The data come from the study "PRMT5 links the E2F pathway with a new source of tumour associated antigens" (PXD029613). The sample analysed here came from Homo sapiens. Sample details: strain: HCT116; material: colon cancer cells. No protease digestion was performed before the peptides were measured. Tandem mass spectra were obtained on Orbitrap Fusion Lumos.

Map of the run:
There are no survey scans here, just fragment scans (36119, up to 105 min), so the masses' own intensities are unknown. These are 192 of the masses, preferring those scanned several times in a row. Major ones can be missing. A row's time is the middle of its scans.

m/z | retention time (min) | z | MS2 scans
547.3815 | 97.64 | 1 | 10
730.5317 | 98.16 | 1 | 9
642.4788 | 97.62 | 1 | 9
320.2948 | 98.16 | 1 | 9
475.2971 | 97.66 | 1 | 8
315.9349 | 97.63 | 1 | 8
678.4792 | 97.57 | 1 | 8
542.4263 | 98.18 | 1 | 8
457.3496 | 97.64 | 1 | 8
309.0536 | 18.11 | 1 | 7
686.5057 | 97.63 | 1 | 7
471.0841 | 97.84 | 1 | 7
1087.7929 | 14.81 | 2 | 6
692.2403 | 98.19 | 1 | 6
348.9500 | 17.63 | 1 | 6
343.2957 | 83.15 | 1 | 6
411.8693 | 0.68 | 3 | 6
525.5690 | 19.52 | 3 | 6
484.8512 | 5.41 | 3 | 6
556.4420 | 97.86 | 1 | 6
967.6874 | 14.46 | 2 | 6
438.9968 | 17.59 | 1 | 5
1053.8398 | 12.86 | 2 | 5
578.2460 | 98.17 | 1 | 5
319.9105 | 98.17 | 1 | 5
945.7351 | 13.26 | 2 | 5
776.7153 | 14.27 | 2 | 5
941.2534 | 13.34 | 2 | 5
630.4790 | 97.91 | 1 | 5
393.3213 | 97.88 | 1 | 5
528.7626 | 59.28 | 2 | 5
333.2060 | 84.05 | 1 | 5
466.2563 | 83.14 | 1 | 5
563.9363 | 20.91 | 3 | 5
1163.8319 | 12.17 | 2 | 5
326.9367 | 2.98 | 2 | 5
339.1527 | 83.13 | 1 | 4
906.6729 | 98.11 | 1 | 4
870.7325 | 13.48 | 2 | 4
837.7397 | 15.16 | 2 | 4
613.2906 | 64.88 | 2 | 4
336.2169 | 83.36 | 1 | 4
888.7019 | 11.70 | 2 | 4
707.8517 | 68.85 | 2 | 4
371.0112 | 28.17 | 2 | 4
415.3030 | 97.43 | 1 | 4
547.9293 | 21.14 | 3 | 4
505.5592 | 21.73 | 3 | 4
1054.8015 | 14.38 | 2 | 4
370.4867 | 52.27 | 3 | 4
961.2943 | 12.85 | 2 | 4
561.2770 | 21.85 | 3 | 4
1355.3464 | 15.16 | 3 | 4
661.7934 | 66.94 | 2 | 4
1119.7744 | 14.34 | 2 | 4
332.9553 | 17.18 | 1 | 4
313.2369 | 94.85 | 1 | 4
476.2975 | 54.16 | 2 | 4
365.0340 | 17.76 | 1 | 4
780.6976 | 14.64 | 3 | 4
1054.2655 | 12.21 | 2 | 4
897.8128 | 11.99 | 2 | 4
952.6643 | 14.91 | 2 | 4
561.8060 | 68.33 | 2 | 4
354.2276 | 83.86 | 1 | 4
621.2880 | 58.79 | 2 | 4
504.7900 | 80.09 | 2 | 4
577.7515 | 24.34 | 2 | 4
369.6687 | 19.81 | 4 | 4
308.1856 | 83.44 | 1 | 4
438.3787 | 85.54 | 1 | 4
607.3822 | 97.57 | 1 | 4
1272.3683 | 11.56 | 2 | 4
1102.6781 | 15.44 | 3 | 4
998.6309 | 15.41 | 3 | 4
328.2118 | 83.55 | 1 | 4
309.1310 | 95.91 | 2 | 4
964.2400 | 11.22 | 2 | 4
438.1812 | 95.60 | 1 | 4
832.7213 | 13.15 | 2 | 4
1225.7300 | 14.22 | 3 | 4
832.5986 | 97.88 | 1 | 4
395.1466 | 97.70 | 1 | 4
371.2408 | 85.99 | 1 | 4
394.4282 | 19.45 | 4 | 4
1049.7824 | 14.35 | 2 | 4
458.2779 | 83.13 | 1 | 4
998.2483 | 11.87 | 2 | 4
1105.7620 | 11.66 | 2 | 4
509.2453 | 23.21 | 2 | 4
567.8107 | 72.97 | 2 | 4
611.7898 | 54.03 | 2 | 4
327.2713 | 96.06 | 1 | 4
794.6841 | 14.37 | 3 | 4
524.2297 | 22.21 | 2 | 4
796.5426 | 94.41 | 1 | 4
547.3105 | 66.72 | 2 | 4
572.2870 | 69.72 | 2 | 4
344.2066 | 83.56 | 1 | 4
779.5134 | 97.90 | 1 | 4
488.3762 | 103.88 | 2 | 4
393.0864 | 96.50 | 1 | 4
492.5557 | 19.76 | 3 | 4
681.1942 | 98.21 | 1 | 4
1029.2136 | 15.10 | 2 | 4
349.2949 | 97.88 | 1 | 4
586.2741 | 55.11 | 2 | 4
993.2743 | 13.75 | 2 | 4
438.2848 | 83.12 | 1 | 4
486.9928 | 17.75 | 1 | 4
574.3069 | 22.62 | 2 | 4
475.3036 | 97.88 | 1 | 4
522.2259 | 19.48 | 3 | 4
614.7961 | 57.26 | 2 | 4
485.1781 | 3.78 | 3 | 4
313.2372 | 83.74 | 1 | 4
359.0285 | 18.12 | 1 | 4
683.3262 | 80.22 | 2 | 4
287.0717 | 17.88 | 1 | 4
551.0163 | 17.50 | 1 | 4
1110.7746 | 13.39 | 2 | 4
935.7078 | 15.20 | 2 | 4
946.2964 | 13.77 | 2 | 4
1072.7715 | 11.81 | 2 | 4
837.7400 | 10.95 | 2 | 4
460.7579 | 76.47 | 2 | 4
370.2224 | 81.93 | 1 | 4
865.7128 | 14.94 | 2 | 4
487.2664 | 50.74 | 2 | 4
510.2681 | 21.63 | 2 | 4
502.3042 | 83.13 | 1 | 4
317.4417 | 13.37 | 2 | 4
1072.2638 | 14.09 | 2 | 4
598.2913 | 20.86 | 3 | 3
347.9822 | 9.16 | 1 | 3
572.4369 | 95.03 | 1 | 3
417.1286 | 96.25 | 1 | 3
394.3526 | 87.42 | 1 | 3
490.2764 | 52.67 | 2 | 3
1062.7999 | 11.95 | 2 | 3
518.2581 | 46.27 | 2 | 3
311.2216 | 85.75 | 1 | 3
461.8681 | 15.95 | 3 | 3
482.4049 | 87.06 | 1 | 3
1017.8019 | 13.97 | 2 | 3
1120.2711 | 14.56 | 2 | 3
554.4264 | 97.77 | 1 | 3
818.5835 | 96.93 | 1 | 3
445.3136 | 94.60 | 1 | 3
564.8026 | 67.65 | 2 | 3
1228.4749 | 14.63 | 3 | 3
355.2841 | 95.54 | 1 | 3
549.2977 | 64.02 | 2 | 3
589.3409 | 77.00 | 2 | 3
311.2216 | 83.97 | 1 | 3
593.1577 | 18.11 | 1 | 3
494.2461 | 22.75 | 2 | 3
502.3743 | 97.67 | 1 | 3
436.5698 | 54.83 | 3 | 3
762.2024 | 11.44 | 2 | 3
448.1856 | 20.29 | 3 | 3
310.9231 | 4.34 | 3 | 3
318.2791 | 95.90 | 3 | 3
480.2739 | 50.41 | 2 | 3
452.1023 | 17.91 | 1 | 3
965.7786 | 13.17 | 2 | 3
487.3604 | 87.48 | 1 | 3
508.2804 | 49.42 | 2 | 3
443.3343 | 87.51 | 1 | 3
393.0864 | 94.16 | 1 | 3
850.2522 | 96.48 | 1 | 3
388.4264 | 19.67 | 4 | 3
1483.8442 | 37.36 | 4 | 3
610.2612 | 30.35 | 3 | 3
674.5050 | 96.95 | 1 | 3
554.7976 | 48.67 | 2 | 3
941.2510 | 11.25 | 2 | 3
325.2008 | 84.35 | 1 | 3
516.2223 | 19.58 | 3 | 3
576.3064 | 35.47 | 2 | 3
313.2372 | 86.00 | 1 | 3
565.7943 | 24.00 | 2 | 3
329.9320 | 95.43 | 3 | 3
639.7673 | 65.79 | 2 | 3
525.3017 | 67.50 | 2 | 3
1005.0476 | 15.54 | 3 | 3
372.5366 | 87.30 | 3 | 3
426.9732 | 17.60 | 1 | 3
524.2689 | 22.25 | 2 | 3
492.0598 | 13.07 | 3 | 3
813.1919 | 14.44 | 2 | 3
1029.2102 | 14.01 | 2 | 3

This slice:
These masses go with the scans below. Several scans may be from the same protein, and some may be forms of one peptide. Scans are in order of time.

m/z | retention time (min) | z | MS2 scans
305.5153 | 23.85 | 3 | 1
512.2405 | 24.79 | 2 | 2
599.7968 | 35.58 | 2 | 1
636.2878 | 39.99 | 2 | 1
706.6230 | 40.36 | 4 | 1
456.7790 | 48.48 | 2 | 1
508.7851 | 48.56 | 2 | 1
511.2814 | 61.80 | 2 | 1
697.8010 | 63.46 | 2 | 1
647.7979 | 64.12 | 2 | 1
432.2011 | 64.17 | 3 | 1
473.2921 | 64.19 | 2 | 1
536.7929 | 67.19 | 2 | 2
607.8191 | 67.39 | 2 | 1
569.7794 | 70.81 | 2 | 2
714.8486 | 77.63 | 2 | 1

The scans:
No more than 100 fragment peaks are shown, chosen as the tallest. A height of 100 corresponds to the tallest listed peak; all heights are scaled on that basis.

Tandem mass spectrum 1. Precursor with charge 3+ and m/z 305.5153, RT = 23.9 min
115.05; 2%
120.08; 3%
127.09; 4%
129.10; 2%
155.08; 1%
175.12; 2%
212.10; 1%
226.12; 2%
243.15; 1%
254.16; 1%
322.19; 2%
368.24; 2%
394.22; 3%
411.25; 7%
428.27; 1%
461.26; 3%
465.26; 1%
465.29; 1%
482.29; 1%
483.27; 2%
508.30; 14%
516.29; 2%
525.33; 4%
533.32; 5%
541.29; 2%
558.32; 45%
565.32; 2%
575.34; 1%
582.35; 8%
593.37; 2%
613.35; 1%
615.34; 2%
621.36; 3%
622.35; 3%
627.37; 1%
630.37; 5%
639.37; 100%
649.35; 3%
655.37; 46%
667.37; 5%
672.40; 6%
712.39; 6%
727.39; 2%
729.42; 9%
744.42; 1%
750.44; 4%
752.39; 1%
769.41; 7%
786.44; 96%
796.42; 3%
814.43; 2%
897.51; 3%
Best match: KGGPPRRF
Confidence in the match: firm, 99%
Protein: SAFB-like transcription modulator (SLTM, Q9NWH9)
Peak identities: 115.05 = int(GG); 120.08 = immonium F; 127.09 = int(GP-CO); 155.08 = int(GP); 212.10 = int(GGP); 226.12 = b3-NH3; 243.15 = b3; 254.16 = int(PR); 322.19 = y2; 461.26 = y3-NH3; 558.32 = y4-NH3; 575.34 = y4; 655.37 = y5-NH3; 672.40 = y5; 712.39 = y6-NH3; 729.42 = y6; 769.41 = y7-NH3; 786.44 = y7

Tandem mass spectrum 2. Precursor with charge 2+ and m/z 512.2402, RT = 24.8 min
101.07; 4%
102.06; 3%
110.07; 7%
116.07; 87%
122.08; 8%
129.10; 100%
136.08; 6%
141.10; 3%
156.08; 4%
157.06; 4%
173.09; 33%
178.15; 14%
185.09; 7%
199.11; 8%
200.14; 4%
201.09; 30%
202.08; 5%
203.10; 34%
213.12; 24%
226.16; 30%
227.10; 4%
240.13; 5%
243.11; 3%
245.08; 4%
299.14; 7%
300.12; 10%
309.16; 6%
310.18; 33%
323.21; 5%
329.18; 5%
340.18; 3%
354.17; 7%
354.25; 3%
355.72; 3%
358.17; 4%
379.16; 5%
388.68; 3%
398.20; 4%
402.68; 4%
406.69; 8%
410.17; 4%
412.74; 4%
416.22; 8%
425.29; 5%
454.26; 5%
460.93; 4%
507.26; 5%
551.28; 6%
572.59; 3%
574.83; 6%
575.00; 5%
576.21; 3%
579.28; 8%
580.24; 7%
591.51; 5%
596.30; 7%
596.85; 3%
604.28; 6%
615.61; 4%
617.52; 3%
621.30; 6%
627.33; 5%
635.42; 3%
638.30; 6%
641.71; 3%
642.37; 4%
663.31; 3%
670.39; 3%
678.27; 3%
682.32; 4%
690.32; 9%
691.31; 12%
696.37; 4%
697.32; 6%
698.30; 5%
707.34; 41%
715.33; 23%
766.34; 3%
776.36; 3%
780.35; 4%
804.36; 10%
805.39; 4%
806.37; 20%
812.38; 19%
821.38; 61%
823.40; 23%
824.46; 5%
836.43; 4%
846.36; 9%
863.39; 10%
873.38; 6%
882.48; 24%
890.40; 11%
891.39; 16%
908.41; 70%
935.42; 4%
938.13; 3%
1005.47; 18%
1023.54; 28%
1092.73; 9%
Best match: AEKSYQNSP
Confidence in the match: firm, 99%
Protein: Mediator of RNA polymerase II transcription subunit 1 (MED1, Q15648)
Peak identities: 101.07 = immonium Q; 102.06 = immonium E; 116.07 = y1; 136.08 = immonium Y; 173.09 = a2; 185.09 = y2-H2O; 201.09 = b2; 202.08 = int(NS); 203.10 = y2; 243.11 = int(QN); 299.14 = y3-H2O; 300.12 = y3-NH3; 329.18 = b3; 354.17 = b6(2+); 379.16 = int(SYQ); 398.20 = b4-H2O; 402.68 = b7-NH3(2+); 416.22 = b4; 507.26 = int(KSYQ); 551.28 = a5; 579.28 = b5; 678.27 = y6-NH3; 690.32 = b6-NH3; 707.34 = b6; 804.36 = b7-NH3; 805.39 = y7-H2O; 806.37 = y7-NH3; 821.38 = b7; 823.40 = y7; 890.40 = b8-H2O; 891.39 = b8-NH3; 908.41 = b8; 935.42 = y8-NH3

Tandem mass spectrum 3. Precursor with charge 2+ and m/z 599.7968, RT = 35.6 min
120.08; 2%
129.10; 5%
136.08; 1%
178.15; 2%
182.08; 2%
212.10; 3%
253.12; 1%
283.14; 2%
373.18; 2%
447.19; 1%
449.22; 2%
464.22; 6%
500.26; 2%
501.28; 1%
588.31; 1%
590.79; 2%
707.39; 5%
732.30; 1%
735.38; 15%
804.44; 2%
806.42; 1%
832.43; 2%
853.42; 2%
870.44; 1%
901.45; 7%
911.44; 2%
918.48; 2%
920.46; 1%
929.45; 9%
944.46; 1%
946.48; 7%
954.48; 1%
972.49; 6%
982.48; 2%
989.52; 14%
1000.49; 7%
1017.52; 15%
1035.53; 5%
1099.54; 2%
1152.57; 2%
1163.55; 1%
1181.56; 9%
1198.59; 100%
Best match: RTDKSFPNAY
Confidence in the match: firm, 99%
Protein: mRNA-capping enzyme (RNGTT, O60942)
Peak identities: 120.08 = immonium F; 136.08 = immonium Y; 182.08 = y1; 253.12 = y2; 283.14 = int(PNA); 373.18 = b3; 447.19 = y4-NH3; 464.22 = y4; 500.26 = b9-H2O(2+); 501.28 = b4; 588.31 = b5; 590.79 = parent-H2O(2+); 707.39 = a6; 735.38 = b6; 804.44 = a7; 832.43 = b7; 918.48 = a8; 929.45 = b8-NH3; 946.48 = b8; 989.52 = a9; 1000.49 = b9-NH3; 1017.52 = b9; 1198.59 = parent

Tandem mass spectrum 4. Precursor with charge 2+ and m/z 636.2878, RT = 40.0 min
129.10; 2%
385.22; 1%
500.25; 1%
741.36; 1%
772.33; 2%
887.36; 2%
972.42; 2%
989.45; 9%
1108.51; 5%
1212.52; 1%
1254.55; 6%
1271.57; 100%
Best match: RLDDRMSDTY
Confidence in the match: good, 90%
Protein: Voltage-gated potassium channel regulatory subunit KCNG3 (KCNG3, Q8TAE7)
Peak identities: 385.22 = b3; 500.25 = b4; 772.33 = y6; 887.36 = y7; 972.42 = b8-NH3; 989.45 = b8; 1271.57 = parent

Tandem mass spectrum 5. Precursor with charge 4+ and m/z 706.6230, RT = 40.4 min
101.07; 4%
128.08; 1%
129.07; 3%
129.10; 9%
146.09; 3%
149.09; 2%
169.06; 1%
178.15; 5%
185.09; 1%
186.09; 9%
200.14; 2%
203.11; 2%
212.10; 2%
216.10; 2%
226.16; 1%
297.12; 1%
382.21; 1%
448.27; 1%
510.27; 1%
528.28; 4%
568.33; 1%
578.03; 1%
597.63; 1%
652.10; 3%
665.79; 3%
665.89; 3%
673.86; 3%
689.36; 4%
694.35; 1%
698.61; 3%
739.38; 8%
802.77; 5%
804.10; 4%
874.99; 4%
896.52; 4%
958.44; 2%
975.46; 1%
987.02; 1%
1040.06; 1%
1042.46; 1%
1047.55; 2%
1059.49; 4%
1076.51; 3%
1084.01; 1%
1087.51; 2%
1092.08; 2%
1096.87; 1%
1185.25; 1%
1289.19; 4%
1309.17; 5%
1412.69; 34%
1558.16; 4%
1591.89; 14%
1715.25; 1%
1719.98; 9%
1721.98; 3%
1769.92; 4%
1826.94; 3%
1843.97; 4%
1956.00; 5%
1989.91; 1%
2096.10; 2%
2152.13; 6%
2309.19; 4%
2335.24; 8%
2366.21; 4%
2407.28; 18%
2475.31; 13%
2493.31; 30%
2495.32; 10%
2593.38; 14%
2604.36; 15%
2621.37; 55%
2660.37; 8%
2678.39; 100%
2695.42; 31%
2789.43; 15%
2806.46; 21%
Best match: none found

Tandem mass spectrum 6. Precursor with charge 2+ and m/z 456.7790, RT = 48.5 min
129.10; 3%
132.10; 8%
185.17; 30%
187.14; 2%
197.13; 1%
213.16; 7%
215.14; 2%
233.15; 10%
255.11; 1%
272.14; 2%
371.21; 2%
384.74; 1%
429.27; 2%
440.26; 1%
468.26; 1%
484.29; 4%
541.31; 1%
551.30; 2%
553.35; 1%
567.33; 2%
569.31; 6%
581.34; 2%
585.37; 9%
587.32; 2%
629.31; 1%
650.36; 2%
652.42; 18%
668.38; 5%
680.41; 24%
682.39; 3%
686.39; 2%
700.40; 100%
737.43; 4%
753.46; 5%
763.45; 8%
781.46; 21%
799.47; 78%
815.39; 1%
Best match: IVDRPVTL
Confidence in the match: firm, 99%
Protein: NADH dehydrogenase [ubiquinone] 1 beta subcomplex subunit 10 (NDUFB10, O96000)
Peak identities: 132.10 = y1; 185.17 = a2; 197.13 = int(PV); 213.16 = b2; 215.14 = y2-H2O; 233.15 = y2; 272.14 = int(DR); 371.21 = int(VDR); 429.27 = y4; 468.26 = int(VDRP); 484.29 = b4; 553.35 = a5; 581.34 = b5; 585.37 = y5; 652.42 = a6; 680.41 = b6; 682.39 = y6-H2O; 700.40 = y6; 753.46 = a7; 763.45 = b7-H2O; 781.46 = b7; 799.47 = y7

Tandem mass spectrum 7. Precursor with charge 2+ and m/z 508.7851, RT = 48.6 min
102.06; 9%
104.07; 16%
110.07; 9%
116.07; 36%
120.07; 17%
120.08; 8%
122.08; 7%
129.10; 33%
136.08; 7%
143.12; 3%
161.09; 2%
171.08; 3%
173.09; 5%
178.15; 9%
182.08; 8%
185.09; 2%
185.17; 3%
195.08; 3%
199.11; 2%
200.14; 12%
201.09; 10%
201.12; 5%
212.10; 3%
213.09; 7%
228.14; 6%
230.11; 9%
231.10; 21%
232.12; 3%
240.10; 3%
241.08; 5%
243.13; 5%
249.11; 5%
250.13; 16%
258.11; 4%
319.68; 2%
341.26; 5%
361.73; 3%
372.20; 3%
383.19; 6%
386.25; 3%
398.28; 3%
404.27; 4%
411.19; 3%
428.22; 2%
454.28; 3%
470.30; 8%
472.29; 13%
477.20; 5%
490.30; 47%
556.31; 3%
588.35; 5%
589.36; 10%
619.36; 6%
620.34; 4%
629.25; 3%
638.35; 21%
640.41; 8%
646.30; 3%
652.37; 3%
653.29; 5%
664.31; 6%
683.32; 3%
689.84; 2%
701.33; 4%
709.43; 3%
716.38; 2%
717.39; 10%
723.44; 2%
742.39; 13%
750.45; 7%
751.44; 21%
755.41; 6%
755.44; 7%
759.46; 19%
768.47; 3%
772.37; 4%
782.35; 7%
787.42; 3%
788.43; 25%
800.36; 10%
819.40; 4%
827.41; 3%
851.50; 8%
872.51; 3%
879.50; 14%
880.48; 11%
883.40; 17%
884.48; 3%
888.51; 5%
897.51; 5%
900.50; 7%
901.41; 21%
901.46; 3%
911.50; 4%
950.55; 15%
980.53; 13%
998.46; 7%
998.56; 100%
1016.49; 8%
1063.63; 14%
Best match: QEGIKVLET
Confidence in the match: firm, 99%
Protein: HEAT repeat-containing protein 5B (HEATR5B, Q9P2D3) (or a close relative)
Peak identities: 102.06 = y1-H2O; 120.07 = y1; 230.11 = a2; 231.10 = y2-H2O; 240.10 = b2-H2O; 241.08 = b2-NH3; 249.11 = y2; 258.11 = b2; 319.68 = b6-NH3(2+); 341.26 = int(IKV); 398.28 = int(GIKV); 411.19 = b4-NH3; 428.22 = b4; 470.30 = int(KVLE); 556.31 = b5; 589.36 = y5; 638.35 = b6-NH3; 750.45 = b7-H2O; 751.44 = b7-NH3; 759.46 = y7; 768.47 = b7; 879.50 = b8-H2O; 880.48 = b8-NH3; 888.51 = y8; 897.51 = b8

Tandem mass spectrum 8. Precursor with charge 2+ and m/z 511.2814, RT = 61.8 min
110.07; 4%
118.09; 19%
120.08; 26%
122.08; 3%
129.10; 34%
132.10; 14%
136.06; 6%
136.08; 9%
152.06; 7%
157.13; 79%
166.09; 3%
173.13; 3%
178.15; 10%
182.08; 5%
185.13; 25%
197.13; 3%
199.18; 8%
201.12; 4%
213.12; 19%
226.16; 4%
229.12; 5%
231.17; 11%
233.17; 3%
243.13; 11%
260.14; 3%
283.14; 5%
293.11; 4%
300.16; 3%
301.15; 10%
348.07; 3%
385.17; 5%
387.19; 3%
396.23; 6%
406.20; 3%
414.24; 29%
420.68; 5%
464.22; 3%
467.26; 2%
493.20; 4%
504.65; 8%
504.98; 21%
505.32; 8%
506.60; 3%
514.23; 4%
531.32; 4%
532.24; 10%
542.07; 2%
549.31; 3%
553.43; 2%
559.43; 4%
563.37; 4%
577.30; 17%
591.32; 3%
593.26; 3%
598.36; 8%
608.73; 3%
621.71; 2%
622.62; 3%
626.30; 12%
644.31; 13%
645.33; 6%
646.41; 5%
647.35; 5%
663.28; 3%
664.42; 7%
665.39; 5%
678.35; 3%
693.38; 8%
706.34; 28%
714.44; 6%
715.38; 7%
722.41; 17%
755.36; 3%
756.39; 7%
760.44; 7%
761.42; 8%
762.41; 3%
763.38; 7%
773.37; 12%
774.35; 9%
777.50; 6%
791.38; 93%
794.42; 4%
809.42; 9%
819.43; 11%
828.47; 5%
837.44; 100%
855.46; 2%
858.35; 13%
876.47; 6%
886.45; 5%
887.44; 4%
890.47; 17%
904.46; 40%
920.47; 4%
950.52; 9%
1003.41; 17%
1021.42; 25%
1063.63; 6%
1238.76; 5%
Best match: ALDGKIYEL
Confidence in the match: firm, 99%
Protein: Rho GTPase-activating protein 5 (ARHGAP5, Q13017)
Peak identities: 132.10 = y1; 136.08 = immonium Y; 157.13 = a2; 185.13 = b2; 243.13 = y2-H2O; 300.16 = b3; 301.15 = int(DGK); 406.20 = y3-H2O; 414.24 = int(LDGK); 467.26 = b5-H2O; 598.36 = b6; 665.39 = y5; 722.41 = y6; 761.42 = b7; 819.43 = y7-H2O; 837.44 = y7; 890.47 = b8; 950.52 = y8

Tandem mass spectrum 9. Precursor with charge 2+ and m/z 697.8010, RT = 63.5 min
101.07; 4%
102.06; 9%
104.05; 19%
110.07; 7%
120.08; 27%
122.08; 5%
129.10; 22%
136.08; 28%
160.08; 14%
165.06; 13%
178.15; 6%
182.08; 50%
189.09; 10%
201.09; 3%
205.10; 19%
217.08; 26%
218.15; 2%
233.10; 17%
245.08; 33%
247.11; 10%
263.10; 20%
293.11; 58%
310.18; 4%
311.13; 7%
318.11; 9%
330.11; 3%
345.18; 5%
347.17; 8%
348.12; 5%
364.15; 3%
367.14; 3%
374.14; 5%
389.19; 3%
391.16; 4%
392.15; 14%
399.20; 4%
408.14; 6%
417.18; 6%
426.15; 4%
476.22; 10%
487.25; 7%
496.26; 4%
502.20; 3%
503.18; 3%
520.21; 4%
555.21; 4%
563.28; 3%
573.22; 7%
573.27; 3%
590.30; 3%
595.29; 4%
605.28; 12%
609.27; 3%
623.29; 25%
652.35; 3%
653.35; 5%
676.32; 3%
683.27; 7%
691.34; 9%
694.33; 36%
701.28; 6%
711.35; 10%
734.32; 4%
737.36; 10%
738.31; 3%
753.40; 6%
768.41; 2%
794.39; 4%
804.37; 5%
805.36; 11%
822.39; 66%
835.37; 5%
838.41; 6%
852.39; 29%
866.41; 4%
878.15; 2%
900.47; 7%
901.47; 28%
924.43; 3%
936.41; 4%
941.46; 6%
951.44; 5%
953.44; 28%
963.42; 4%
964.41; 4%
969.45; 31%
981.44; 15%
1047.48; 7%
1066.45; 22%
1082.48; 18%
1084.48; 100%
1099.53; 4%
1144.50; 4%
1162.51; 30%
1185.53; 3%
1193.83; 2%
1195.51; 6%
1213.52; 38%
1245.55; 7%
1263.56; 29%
Best match: MTDKFAQFDEY
Confidence in the match: firm, 99%
Protein: Telomerase protein component 1 (TEP1, Q99973)
Peak identities: 101.07 = immonium Q; 102.06 = immonium E; 104.05 = immonium M; 120.08 = immonium F; 136.08 = immonium Y; 182.08 = y1; 189.09 = int(TD-CO); 205.10 = a2; 217.08 = int(TD); 233.10 = b2; 245.08 = int(DE); 263.10 = int(FD); 293.11 = y2-H2O; 311.13 = y2; 330.11 = b3-H2O; 345.18 = int(TDK); 347.17 = int(FAQ); 348.12 = b3; 374.14 = int(FDE-H2O); 391.16 = int(QFD); 392.15 = int(FDE); 408.14 = y3-H2O; 426.15 = y3; 476.22 = b4; 520.21 = int(QFDE); 555.21 = y4-H2O; 573.22 = y4; 595.29 = a5; 605.28 = b5-H2O; 623.29 = b5; 676.32 = b6-H2O; 683.27 = y5-H2O; 694.33 = b6; 701.28 = y5; 794.39 = a7; 804.37 = b7-H2O; 805.36 = b7-NH3; 822.39 = b7; 941.46 = a8; 951.44 = b8-H2O; 969.45 = b8; 1047.48 = y8; 1084.48 = b9; 1144.50 = y9-H2O; 1162.51 = y9; 1185.53 = a10; 1195.51 = b10-H2O; 1213.52 = b10; 1245.55 = y10-H2O; 1263.56 = y10

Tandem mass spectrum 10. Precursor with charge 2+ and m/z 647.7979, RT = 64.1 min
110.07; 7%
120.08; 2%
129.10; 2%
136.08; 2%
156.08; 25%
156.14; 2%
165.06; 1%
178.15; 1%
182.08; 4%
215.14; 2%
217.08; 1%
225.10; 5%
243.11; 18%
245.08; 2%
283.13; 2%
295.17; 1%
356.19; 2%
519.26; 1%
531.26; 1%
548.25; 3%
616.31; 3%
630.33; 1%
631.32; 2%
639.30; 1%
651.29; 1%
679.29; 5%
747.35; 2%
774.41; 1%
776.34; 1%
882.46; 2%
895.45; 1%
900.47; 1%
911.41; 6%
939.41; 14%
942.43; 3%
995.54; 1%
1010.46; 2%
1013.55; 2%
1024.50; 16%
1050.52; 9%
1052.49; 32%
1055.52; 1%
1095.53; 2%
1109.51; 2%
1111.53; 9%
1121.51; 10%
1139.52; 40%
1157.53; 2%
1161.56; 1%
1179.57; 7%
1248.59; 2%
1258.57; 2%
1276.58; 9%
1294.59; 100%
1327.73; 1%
Best match: DEFRMPYLSH
Confidence in the match: firm, 99%
Protein: Double-stranded RNA-binding protein Staufen homolog 1 (STAU1, O95793)
Peak identities: 110.07 = immonium H; 120.08 = immonium F; 136.08 = immonium Y; 156.08 = y1; 217.08 = a2; 225.10 = y2-H2O; 243.11 = y2; 245.08 = b2; 356.19 = y3; 519.26 = y4; 548.25 = b4; 616.31 = y5; 651.29 = a5; 679.29 = b5; 747.35 = y6; 776.34 = b6; 911.41 = a7; 939.41 = b7; 1024.50 = a8; 1050.52 = y8; 1052.49 = b8; 1111.53 = a9; 1121.51 = b9-H2O; 1139.52 = b9; 1161.56 = y9-H2O; 1179.57 = y9; 1294.59 = parent

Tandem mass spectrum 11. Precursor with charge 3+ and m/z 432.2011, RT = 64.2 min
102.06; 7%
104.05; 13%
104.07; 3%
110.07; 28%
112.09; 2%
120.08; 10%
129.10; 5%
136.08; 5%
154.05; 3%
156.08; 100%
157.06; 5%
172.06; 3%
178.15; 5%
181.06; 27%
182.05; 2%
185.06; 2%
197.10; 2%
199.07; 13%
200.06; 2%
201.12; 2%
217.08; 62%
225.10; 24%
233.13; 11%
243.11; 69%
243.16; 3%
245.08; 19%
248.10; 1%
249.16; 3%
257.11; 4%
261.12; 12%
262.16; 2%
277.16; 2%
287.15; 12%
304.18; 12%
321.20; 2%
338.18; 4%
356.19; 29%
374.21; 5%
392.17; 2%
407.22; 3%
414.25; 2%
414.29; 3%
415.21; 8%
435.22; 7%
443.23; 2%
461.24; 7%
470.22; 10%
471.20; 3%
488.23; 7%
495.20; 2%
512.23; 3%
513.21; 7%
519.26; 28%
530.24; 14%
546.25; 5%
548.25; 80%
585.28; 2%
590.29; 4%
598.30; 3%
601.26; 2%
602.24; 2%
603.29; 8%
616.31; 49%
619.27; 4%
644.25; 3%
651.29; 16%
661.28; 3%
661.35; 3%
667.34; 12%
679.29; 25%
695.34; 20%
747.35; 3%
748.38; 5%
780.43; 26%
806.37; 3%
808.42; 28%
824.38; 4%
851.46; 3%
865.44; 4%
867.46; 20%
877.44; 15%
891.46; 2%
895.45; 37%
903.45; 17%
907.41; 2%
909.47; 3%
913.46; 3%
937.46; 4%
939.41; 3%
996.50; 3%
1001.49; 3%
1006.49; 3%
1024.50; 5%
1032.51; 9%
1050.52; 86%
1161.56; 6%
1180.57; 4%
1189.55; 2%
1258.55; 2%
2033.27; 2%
Same neutral mass as scan 10, in a different charge state and at about the same time. Recurring here: scan 10's b7, y1, y2, y3, y4, y5, y6 and y8.
Best match: DEFRMPYLSH
Confidence in the match: firm, 99%
Protein: Double-stranded RNA-binding protein Staufen homolog 1 (STAU1, O95793)
Peak identities: 102.06 = immonium E; 104.05 = immonium M; 110.07 = immonium H; 112.09 = immonium R-NH3; 120.08 = immonium F; 136.08 = immonium Y; 156.08 = y1; 201.12 = int(LS); 217.08 = a2; 225.10 = y2-H2O; 233.13 = int(PY-CO); 243.11 = y2; 245.08 = b2; 249.16 = int(YL-CO); 261.12 = int(PY); 277.16 = int(YL); 304.18 = int(FR); 338.18 = y3-H2O; 356.19 = y3; 374.21 = int(PYL); 392.17 = int(MPY); 435.22 = int(FRM); 443.23 = y7-H2O(2+); 461.24 = int(PYLS); 519.26 = y4; 530.24 = b4-H2O; 548.25 = b4; 590.29 = y9(2+); 598.30 = y5-H2O; 616.31 = y5; 651.29 = a5; 661.28 = b5-H2O; 679.29 = b5; 747.35 = y6; 903.45 = y7; 939.41 = b7; 1032.51 = y8-H2O; 1050.52 = y8; 1161.56 = y9-H2O

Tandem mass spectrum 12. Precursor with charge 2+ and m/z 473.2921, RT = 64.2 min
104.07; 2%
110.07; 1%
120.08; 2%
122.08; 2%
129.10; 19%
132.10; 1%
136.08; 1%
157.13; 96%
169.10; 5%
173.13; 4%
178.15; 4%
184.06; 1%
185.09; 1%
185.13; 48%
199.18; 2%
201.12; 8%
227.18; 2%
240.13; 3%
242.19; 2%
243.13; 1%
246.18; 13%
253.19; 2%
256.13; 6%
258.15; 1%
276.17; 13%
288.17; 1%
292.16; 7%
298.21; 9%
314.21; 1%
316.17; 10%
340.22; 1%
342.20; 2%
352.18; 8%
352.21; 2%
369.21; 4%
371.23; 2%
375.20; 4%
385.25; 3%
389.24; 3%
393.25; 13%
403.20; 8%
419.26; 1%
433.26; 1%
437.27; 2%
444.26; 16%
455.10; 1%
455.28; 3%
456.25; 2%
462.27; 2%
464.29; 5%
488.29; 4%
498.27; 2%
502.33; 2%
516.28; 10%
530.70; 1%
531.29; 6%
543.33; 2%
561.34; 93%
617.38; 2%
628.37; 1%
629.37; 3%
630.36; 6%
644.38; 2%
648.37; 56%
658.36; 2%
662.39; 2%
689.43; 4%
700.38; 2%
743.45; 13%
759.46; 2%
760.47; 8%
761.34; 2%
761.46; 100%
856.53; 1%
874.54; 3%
Best match: AILSPAFKV
Confidence in the match: firm, 99%
Protein: Heat shock 70 kDa protein 4 (HSPA4, P34932) (or a close relative)
Peak identities: 120.08 = immonium F; 157.13 = a2; 169.10 = int(PA); 173.13 = int(LS-CO); 185.09 = int(SP); 185.13 = b2; 199.18 = int(IL-CO); 201.12 = int(LS); 227.18 = int(IL); 246.18 = y2; 256.13 = int(SPA); 276.17 = int(FK); 298.21 = b3; 314.21 = int(ILS); 316.17 = int(PAF); 369.21 = int(LSPA); 385.25 = b4; 393.25 = y3; 403.20 = int(SPAF); 444.26 = int(PAFK); 464.29 = y4; 561.34 = y5; 630.36 = y6-H2O; 648.37 = y6; 743.45 = y7-H2O; 761.46 = y7; 856.53 = y8-H2O; 874.54 = y8

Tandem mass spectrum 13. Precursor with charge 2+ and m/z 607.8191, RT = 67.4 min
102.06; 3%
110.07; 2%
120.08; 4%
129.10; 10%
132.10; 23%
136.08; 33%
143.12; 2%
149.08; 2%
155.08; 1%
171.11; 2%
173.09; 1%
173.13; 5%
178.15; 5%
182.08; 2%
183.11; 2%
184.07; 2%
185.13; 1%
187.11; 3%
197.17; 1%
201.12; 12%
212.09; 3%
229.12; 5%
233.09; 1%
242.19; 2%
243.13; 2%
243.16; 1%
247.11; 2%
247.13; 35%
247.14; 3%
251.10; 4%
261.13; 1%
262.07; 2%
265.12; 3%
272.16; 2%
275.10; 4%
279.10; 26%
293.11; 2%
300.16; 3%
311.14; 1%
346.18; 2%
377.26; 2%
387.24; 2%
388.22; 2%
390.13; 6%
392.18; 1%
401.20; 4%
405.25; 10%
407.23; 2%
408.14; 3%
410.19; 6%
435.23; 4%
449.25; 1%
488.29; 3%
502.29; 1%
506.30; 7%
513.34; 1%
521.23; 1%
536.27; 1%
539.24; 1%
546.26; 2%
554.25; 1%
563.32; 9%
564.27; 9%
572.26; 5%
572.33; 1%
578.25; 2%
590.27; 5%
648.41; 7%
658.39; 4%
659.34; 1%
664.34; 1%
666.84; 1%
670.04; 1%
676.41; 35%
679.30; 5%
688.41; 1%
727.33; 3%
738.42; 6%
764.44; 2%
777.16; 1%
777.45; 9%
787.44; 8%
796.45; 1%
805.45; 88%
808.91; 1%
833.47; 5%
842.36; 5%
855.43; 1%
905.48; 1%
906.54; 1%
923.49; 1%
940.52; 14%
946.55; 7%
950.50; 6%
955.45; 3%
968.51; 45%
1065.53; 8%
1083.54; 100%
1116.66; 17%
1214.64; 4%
Best match: KLYTGLEYDL
Confidence in the match: firm, 99%
Protein: Proteasome activator complex subunit 4 (PSME4, Q14997)
Peak identities: 102.06 = immonium E; 132.10 = y1; 136.08 = immonium Y; 143.12 = int(GL-CO); 171.11 = int(GL); 229.12 = y2-H2O; 242.19 = b2; 243.13 = int(LE); 247.11 = int(YT-H2O); 247.13 = y2; 251.10 = int(YD-CO); 265.12 = int(YT); 272.16 = int(TGL); 275.10 = int(EY-H2O); 279.10 = int(YD); 293.11 = int(EY); 300.16 = int(GLE); 377.26 = a3; 387.24 = b3-H2O; 388.22 = b3-NH3; 390.13 = int(EYD-H2O); 392.18 = y3-H2O; 401.20 = int(TGLE); 405.25 = b3; 408.14 = int(EYD); 410.19 = y3; 435.23 = int(LYTG); 488.29 = b4-H2O; 506.30 = b4; 521.23 = y4-H2O; 539.24 = y4; 563.32 = b5; 648.41 = a6; 658.39 = b6-H2O; 676.41 = b6; 777.45 = a7; 787.44 = b7-H2O; 805.45 = b7; 940.52 = a8; 950.50 = b8-H2O; 955.45 = y8-H2O; 968.51 = b8; 1065.53 = b9-H2O; 1083.54 = b9; 1214.64 = parent

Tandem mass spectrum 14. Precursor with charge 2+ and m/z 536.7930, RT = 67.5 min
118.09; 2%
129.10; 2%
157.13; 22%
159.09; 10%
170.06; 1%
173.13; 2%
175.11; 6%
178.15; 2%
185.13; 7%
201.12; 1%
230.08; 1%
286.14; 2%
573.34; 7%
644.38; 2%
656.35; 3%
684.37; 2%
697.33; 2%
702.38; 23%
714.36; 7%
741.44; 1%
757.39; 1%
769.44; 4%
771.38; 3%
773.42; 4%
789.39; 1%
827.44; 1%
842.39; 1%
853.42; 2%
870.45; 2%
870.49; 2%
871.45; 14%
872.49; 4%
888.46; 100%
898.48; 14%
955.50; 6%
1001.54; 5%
Best match: ALWERIEGV
Confidence in the match: firm, 99%
Protein: Caspase recruitment domain-containing protein 10 (CARD10, Q9BWT7)
Peak identities: 118.09 = y1; 157.13 = a2; 159.09 = immonium W; 175.11 = y2; 185.13 = b2; 286.14 = y3-H2O; 573.34 = y5; 656.35 = b5; 684.37 = y6-H2O; 702.38 = y6; 741.44 = a6; 769.44 = b6; 870.45 = y7-H2O; 870.49 = a7; 888.46 = y7; 898.48 = b7; 955.50 = b8; 1001.54 = y8

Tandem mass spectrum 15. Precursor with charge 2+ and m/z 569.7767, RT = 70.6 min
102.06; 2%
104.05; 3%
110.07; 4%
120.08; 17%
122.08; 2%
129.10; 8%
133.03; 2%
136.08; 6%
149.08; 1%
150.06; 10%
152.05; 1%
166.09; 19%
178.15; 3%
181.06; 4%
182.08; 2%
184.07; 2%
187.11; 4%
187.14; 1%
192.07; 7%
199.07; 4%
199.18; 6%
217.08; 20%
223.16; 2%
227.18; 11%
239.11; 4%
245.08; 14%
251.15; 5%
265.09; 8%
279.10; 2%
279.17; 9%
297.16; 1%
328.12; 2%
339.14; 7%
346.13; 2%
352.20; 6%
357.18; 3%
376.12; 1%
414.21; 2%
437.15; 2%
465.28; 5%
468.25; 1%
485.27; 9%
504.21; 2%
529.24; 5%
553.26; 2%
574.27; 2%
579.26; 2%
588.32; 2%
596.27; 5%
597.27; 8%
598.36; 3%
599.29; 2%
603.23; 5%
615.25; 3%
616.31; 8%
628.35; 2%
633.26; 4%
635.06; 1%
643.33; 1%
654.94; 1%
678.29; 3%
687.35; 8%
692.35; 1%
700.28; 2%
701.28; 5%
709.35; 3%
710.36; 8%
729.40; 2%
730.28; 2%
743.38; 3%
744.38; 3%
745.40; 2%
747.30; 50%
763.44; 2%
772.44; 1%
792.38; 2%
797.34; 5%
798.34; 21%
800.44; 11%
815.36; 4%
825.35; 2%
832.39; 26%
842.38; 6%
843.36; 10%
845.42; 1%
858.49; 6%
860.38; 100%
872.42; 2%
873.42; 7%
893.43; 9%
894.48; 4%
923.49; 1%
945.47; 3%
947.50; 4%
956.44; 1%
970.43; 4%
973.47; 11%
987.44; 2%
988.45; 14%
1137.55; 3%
Best match: DEMKENIIF
Confidence in the match: firm, 99%
Protein: Protein mono-ADP-ribosyltransferase PARP9 (PARP9, Q8IXQ6)
Peak identities: 102.06 = immonium E; 104.05 = immonium M; 120.08 = immonium F; 166.09 = y1; 199.18 = int(II-CO); 217.08 = a2; 227.18 = int(II); 245.08 = b2; 279.17 = y2; 357.18 = int(ENI); 376.12 = b3; 485.27 = int(KENI); 504.21 = b4; 615.25 = b5-H2O; 633.26 = b5; 730.28 = b6-NH3; 747.30 = b6; 763.44 = y6; 832.39 = a7; 842.38 = b7-H2O; 843.36 = b7-NH3; 860.38 = b7; 894.48 = y7; 945.47 = a8; 956.44 = b8-NH3; 973.47 = b8
Apparently also in the isolation window: DETIHIYDM [z=2] - 150.06 = y1; 265.09 = y2; 346.13 = b3; 596.27 = b5; 678.29 = y5; 709.35 = b6; 872.42 = b7; 987.44 = b8

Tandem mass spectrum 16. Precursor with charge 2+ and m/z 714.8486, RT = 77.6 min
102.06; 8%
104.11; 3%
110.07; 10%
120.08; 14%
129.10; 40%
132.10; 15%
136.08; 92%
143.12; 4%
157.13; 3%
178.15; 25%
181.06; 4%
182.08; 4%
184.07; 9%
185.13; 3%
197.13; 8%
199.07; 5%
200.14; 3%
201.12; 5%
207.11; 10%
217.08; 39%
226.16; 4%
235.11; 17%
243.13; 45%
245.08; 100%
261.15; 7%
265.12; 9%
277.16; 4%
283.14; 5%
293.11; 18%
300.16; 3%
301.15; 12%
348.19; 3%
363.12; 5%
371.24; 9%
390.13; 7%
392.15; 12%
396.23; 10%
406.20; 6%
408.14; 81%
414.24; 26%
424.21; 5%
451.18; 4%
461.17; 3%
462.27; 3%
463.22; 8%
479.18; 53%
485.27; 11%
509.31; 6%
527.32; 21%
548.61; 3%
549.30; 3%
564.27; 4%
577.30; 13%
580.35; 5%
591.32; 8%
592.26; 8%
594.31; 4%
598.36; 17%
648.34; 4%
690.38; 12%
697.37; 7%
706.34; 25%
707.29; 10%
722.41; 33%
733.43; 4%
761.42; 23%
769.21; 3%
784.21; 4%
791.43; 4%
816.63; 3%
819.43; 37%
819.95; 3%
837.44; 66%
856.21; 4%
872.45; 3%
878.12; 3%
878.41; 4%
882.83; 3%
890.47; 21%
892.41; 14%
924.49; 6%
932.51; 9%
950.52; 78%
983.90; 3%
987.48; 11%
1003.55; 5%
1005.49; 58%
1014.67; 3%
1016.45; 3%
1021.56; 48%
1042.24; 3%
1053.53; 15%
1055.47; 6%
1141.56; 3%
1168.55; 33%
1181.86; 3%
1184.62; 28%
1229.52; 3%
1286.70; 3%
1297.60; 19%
Relative to scan 8, the neutral mass is about 407.13 Da heavier. The peaks in common include scan 8's y1, y6, y7 and y8. Shifted by that mass: that scan's b2 to 592.26 (b5 here), b3 to 707.29 (b6 here), b6 to 1005.49 (b9 here), b7 to 1168.55 (b10 here), b8 to 1297.60 (b11 here).
Best match: DEYALDGKIYEL
Confidence in the match: firm, 99%
Protein: Rho GTPase-activating protein 5 (ARHGAP5, Q13017)
Peak identities: 102.06 = immonium E; 132.10 = y1; 136.08 = immonium Y; 157.13 = int(AL-CO); 185.13 = int(AL); 207.11 = int(YA-CO); 217.08 = a2; 235.11 = int(YA); 243.13 = y2-H2O; 245.08 = b2; 261.15 = y2; 265.12 = int(EY-CO); 277.16 = int(IY); 293.11 = int(EY); 300.16 = int(ALD); 301.15 = int(DGK); 348.19 = int(YAL); 390.13 = b3-H2O; 406.20 = y3-H2O; 408.14 = b3; 414.24 = int(LDGK); 424.21 = y3; 451.18 = a4; 461.17 = b4-H2O; 462.27 = int(GKIY); 463.22 = int(YALD); 479.18 = b4; 564.27 = a5; 592.26 = b5; 648.34 = y11-H2O(2+); 706.34 = parent-NH3(2+); 707.29 = b6; 722.41 = y6; 819.43 = y7-H2O; 837.44 = y7; 892.41 = b8; 932.51 = y8-H2O; 950.52 = y8; 987.48 = b9-H2O; 1003.55 = y9-H2O; 1005.49 = b9; 1021.56 = y9; 1168.55 = b10; 1184.62 = y10; 1297.60 = b11

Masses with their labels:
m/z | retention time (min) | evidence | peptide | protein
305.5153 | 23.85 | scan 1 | KGGPPRRF | SLTM
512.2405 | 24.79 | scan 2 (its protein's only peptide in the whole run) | AEKSYQNSP | MED1 (rests on one peptide)
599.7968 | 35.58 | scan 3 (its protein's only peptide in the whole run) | RTDKSFPNAY | RNGTT (rests on one peptide)
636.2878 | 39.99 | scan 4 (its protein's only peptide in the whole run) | RLDDRMSDTY | KCNG3 (rests on one peptide)
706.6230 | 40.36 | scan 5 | unknown | -
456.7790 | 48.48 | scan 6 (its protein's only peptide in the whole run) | IVDRPVTL | NDUFB10 (rests on one peptide)
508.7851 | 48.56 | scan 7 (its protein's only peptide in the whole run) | QEGIKVLET | HEATR5B (or a close relative) (rests on one peptide)
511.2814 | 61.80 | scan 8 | ALDGKIYEL | ARHGAP5
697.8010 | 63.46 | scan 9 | MTDKFAQFDEY | TEP1
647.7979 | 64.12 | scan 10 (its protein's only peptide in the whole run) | DEFRMPYLSH | STAU1 (rests on one peptide)
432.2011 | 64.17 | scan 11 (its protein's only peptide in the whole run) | DEFRMPYLSH | STAU1 (rests on one peptide)
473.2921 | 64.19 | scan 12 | AILSPAFKV | HSPA4 (or a close relative)
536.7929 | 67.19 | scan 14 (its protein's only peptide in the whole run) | ALWERIEGV | CARD10 (rests on one peptide)
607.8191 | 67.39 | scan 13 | KLYTGLEYDL | PSME4
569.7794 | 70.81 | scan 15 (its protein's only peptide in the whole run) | DEMKENIIF | PARP9 (rests on one peptide)
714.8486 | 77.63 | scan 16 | DEYALDGKIYEL | ARHGAP5

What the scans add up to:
- Scans 8 and 16: 2 peptides of Rho GTPase-activating protein 5 (ARHGAP5, Q13017). These scans cover residues 621-632 of its 1502 residues.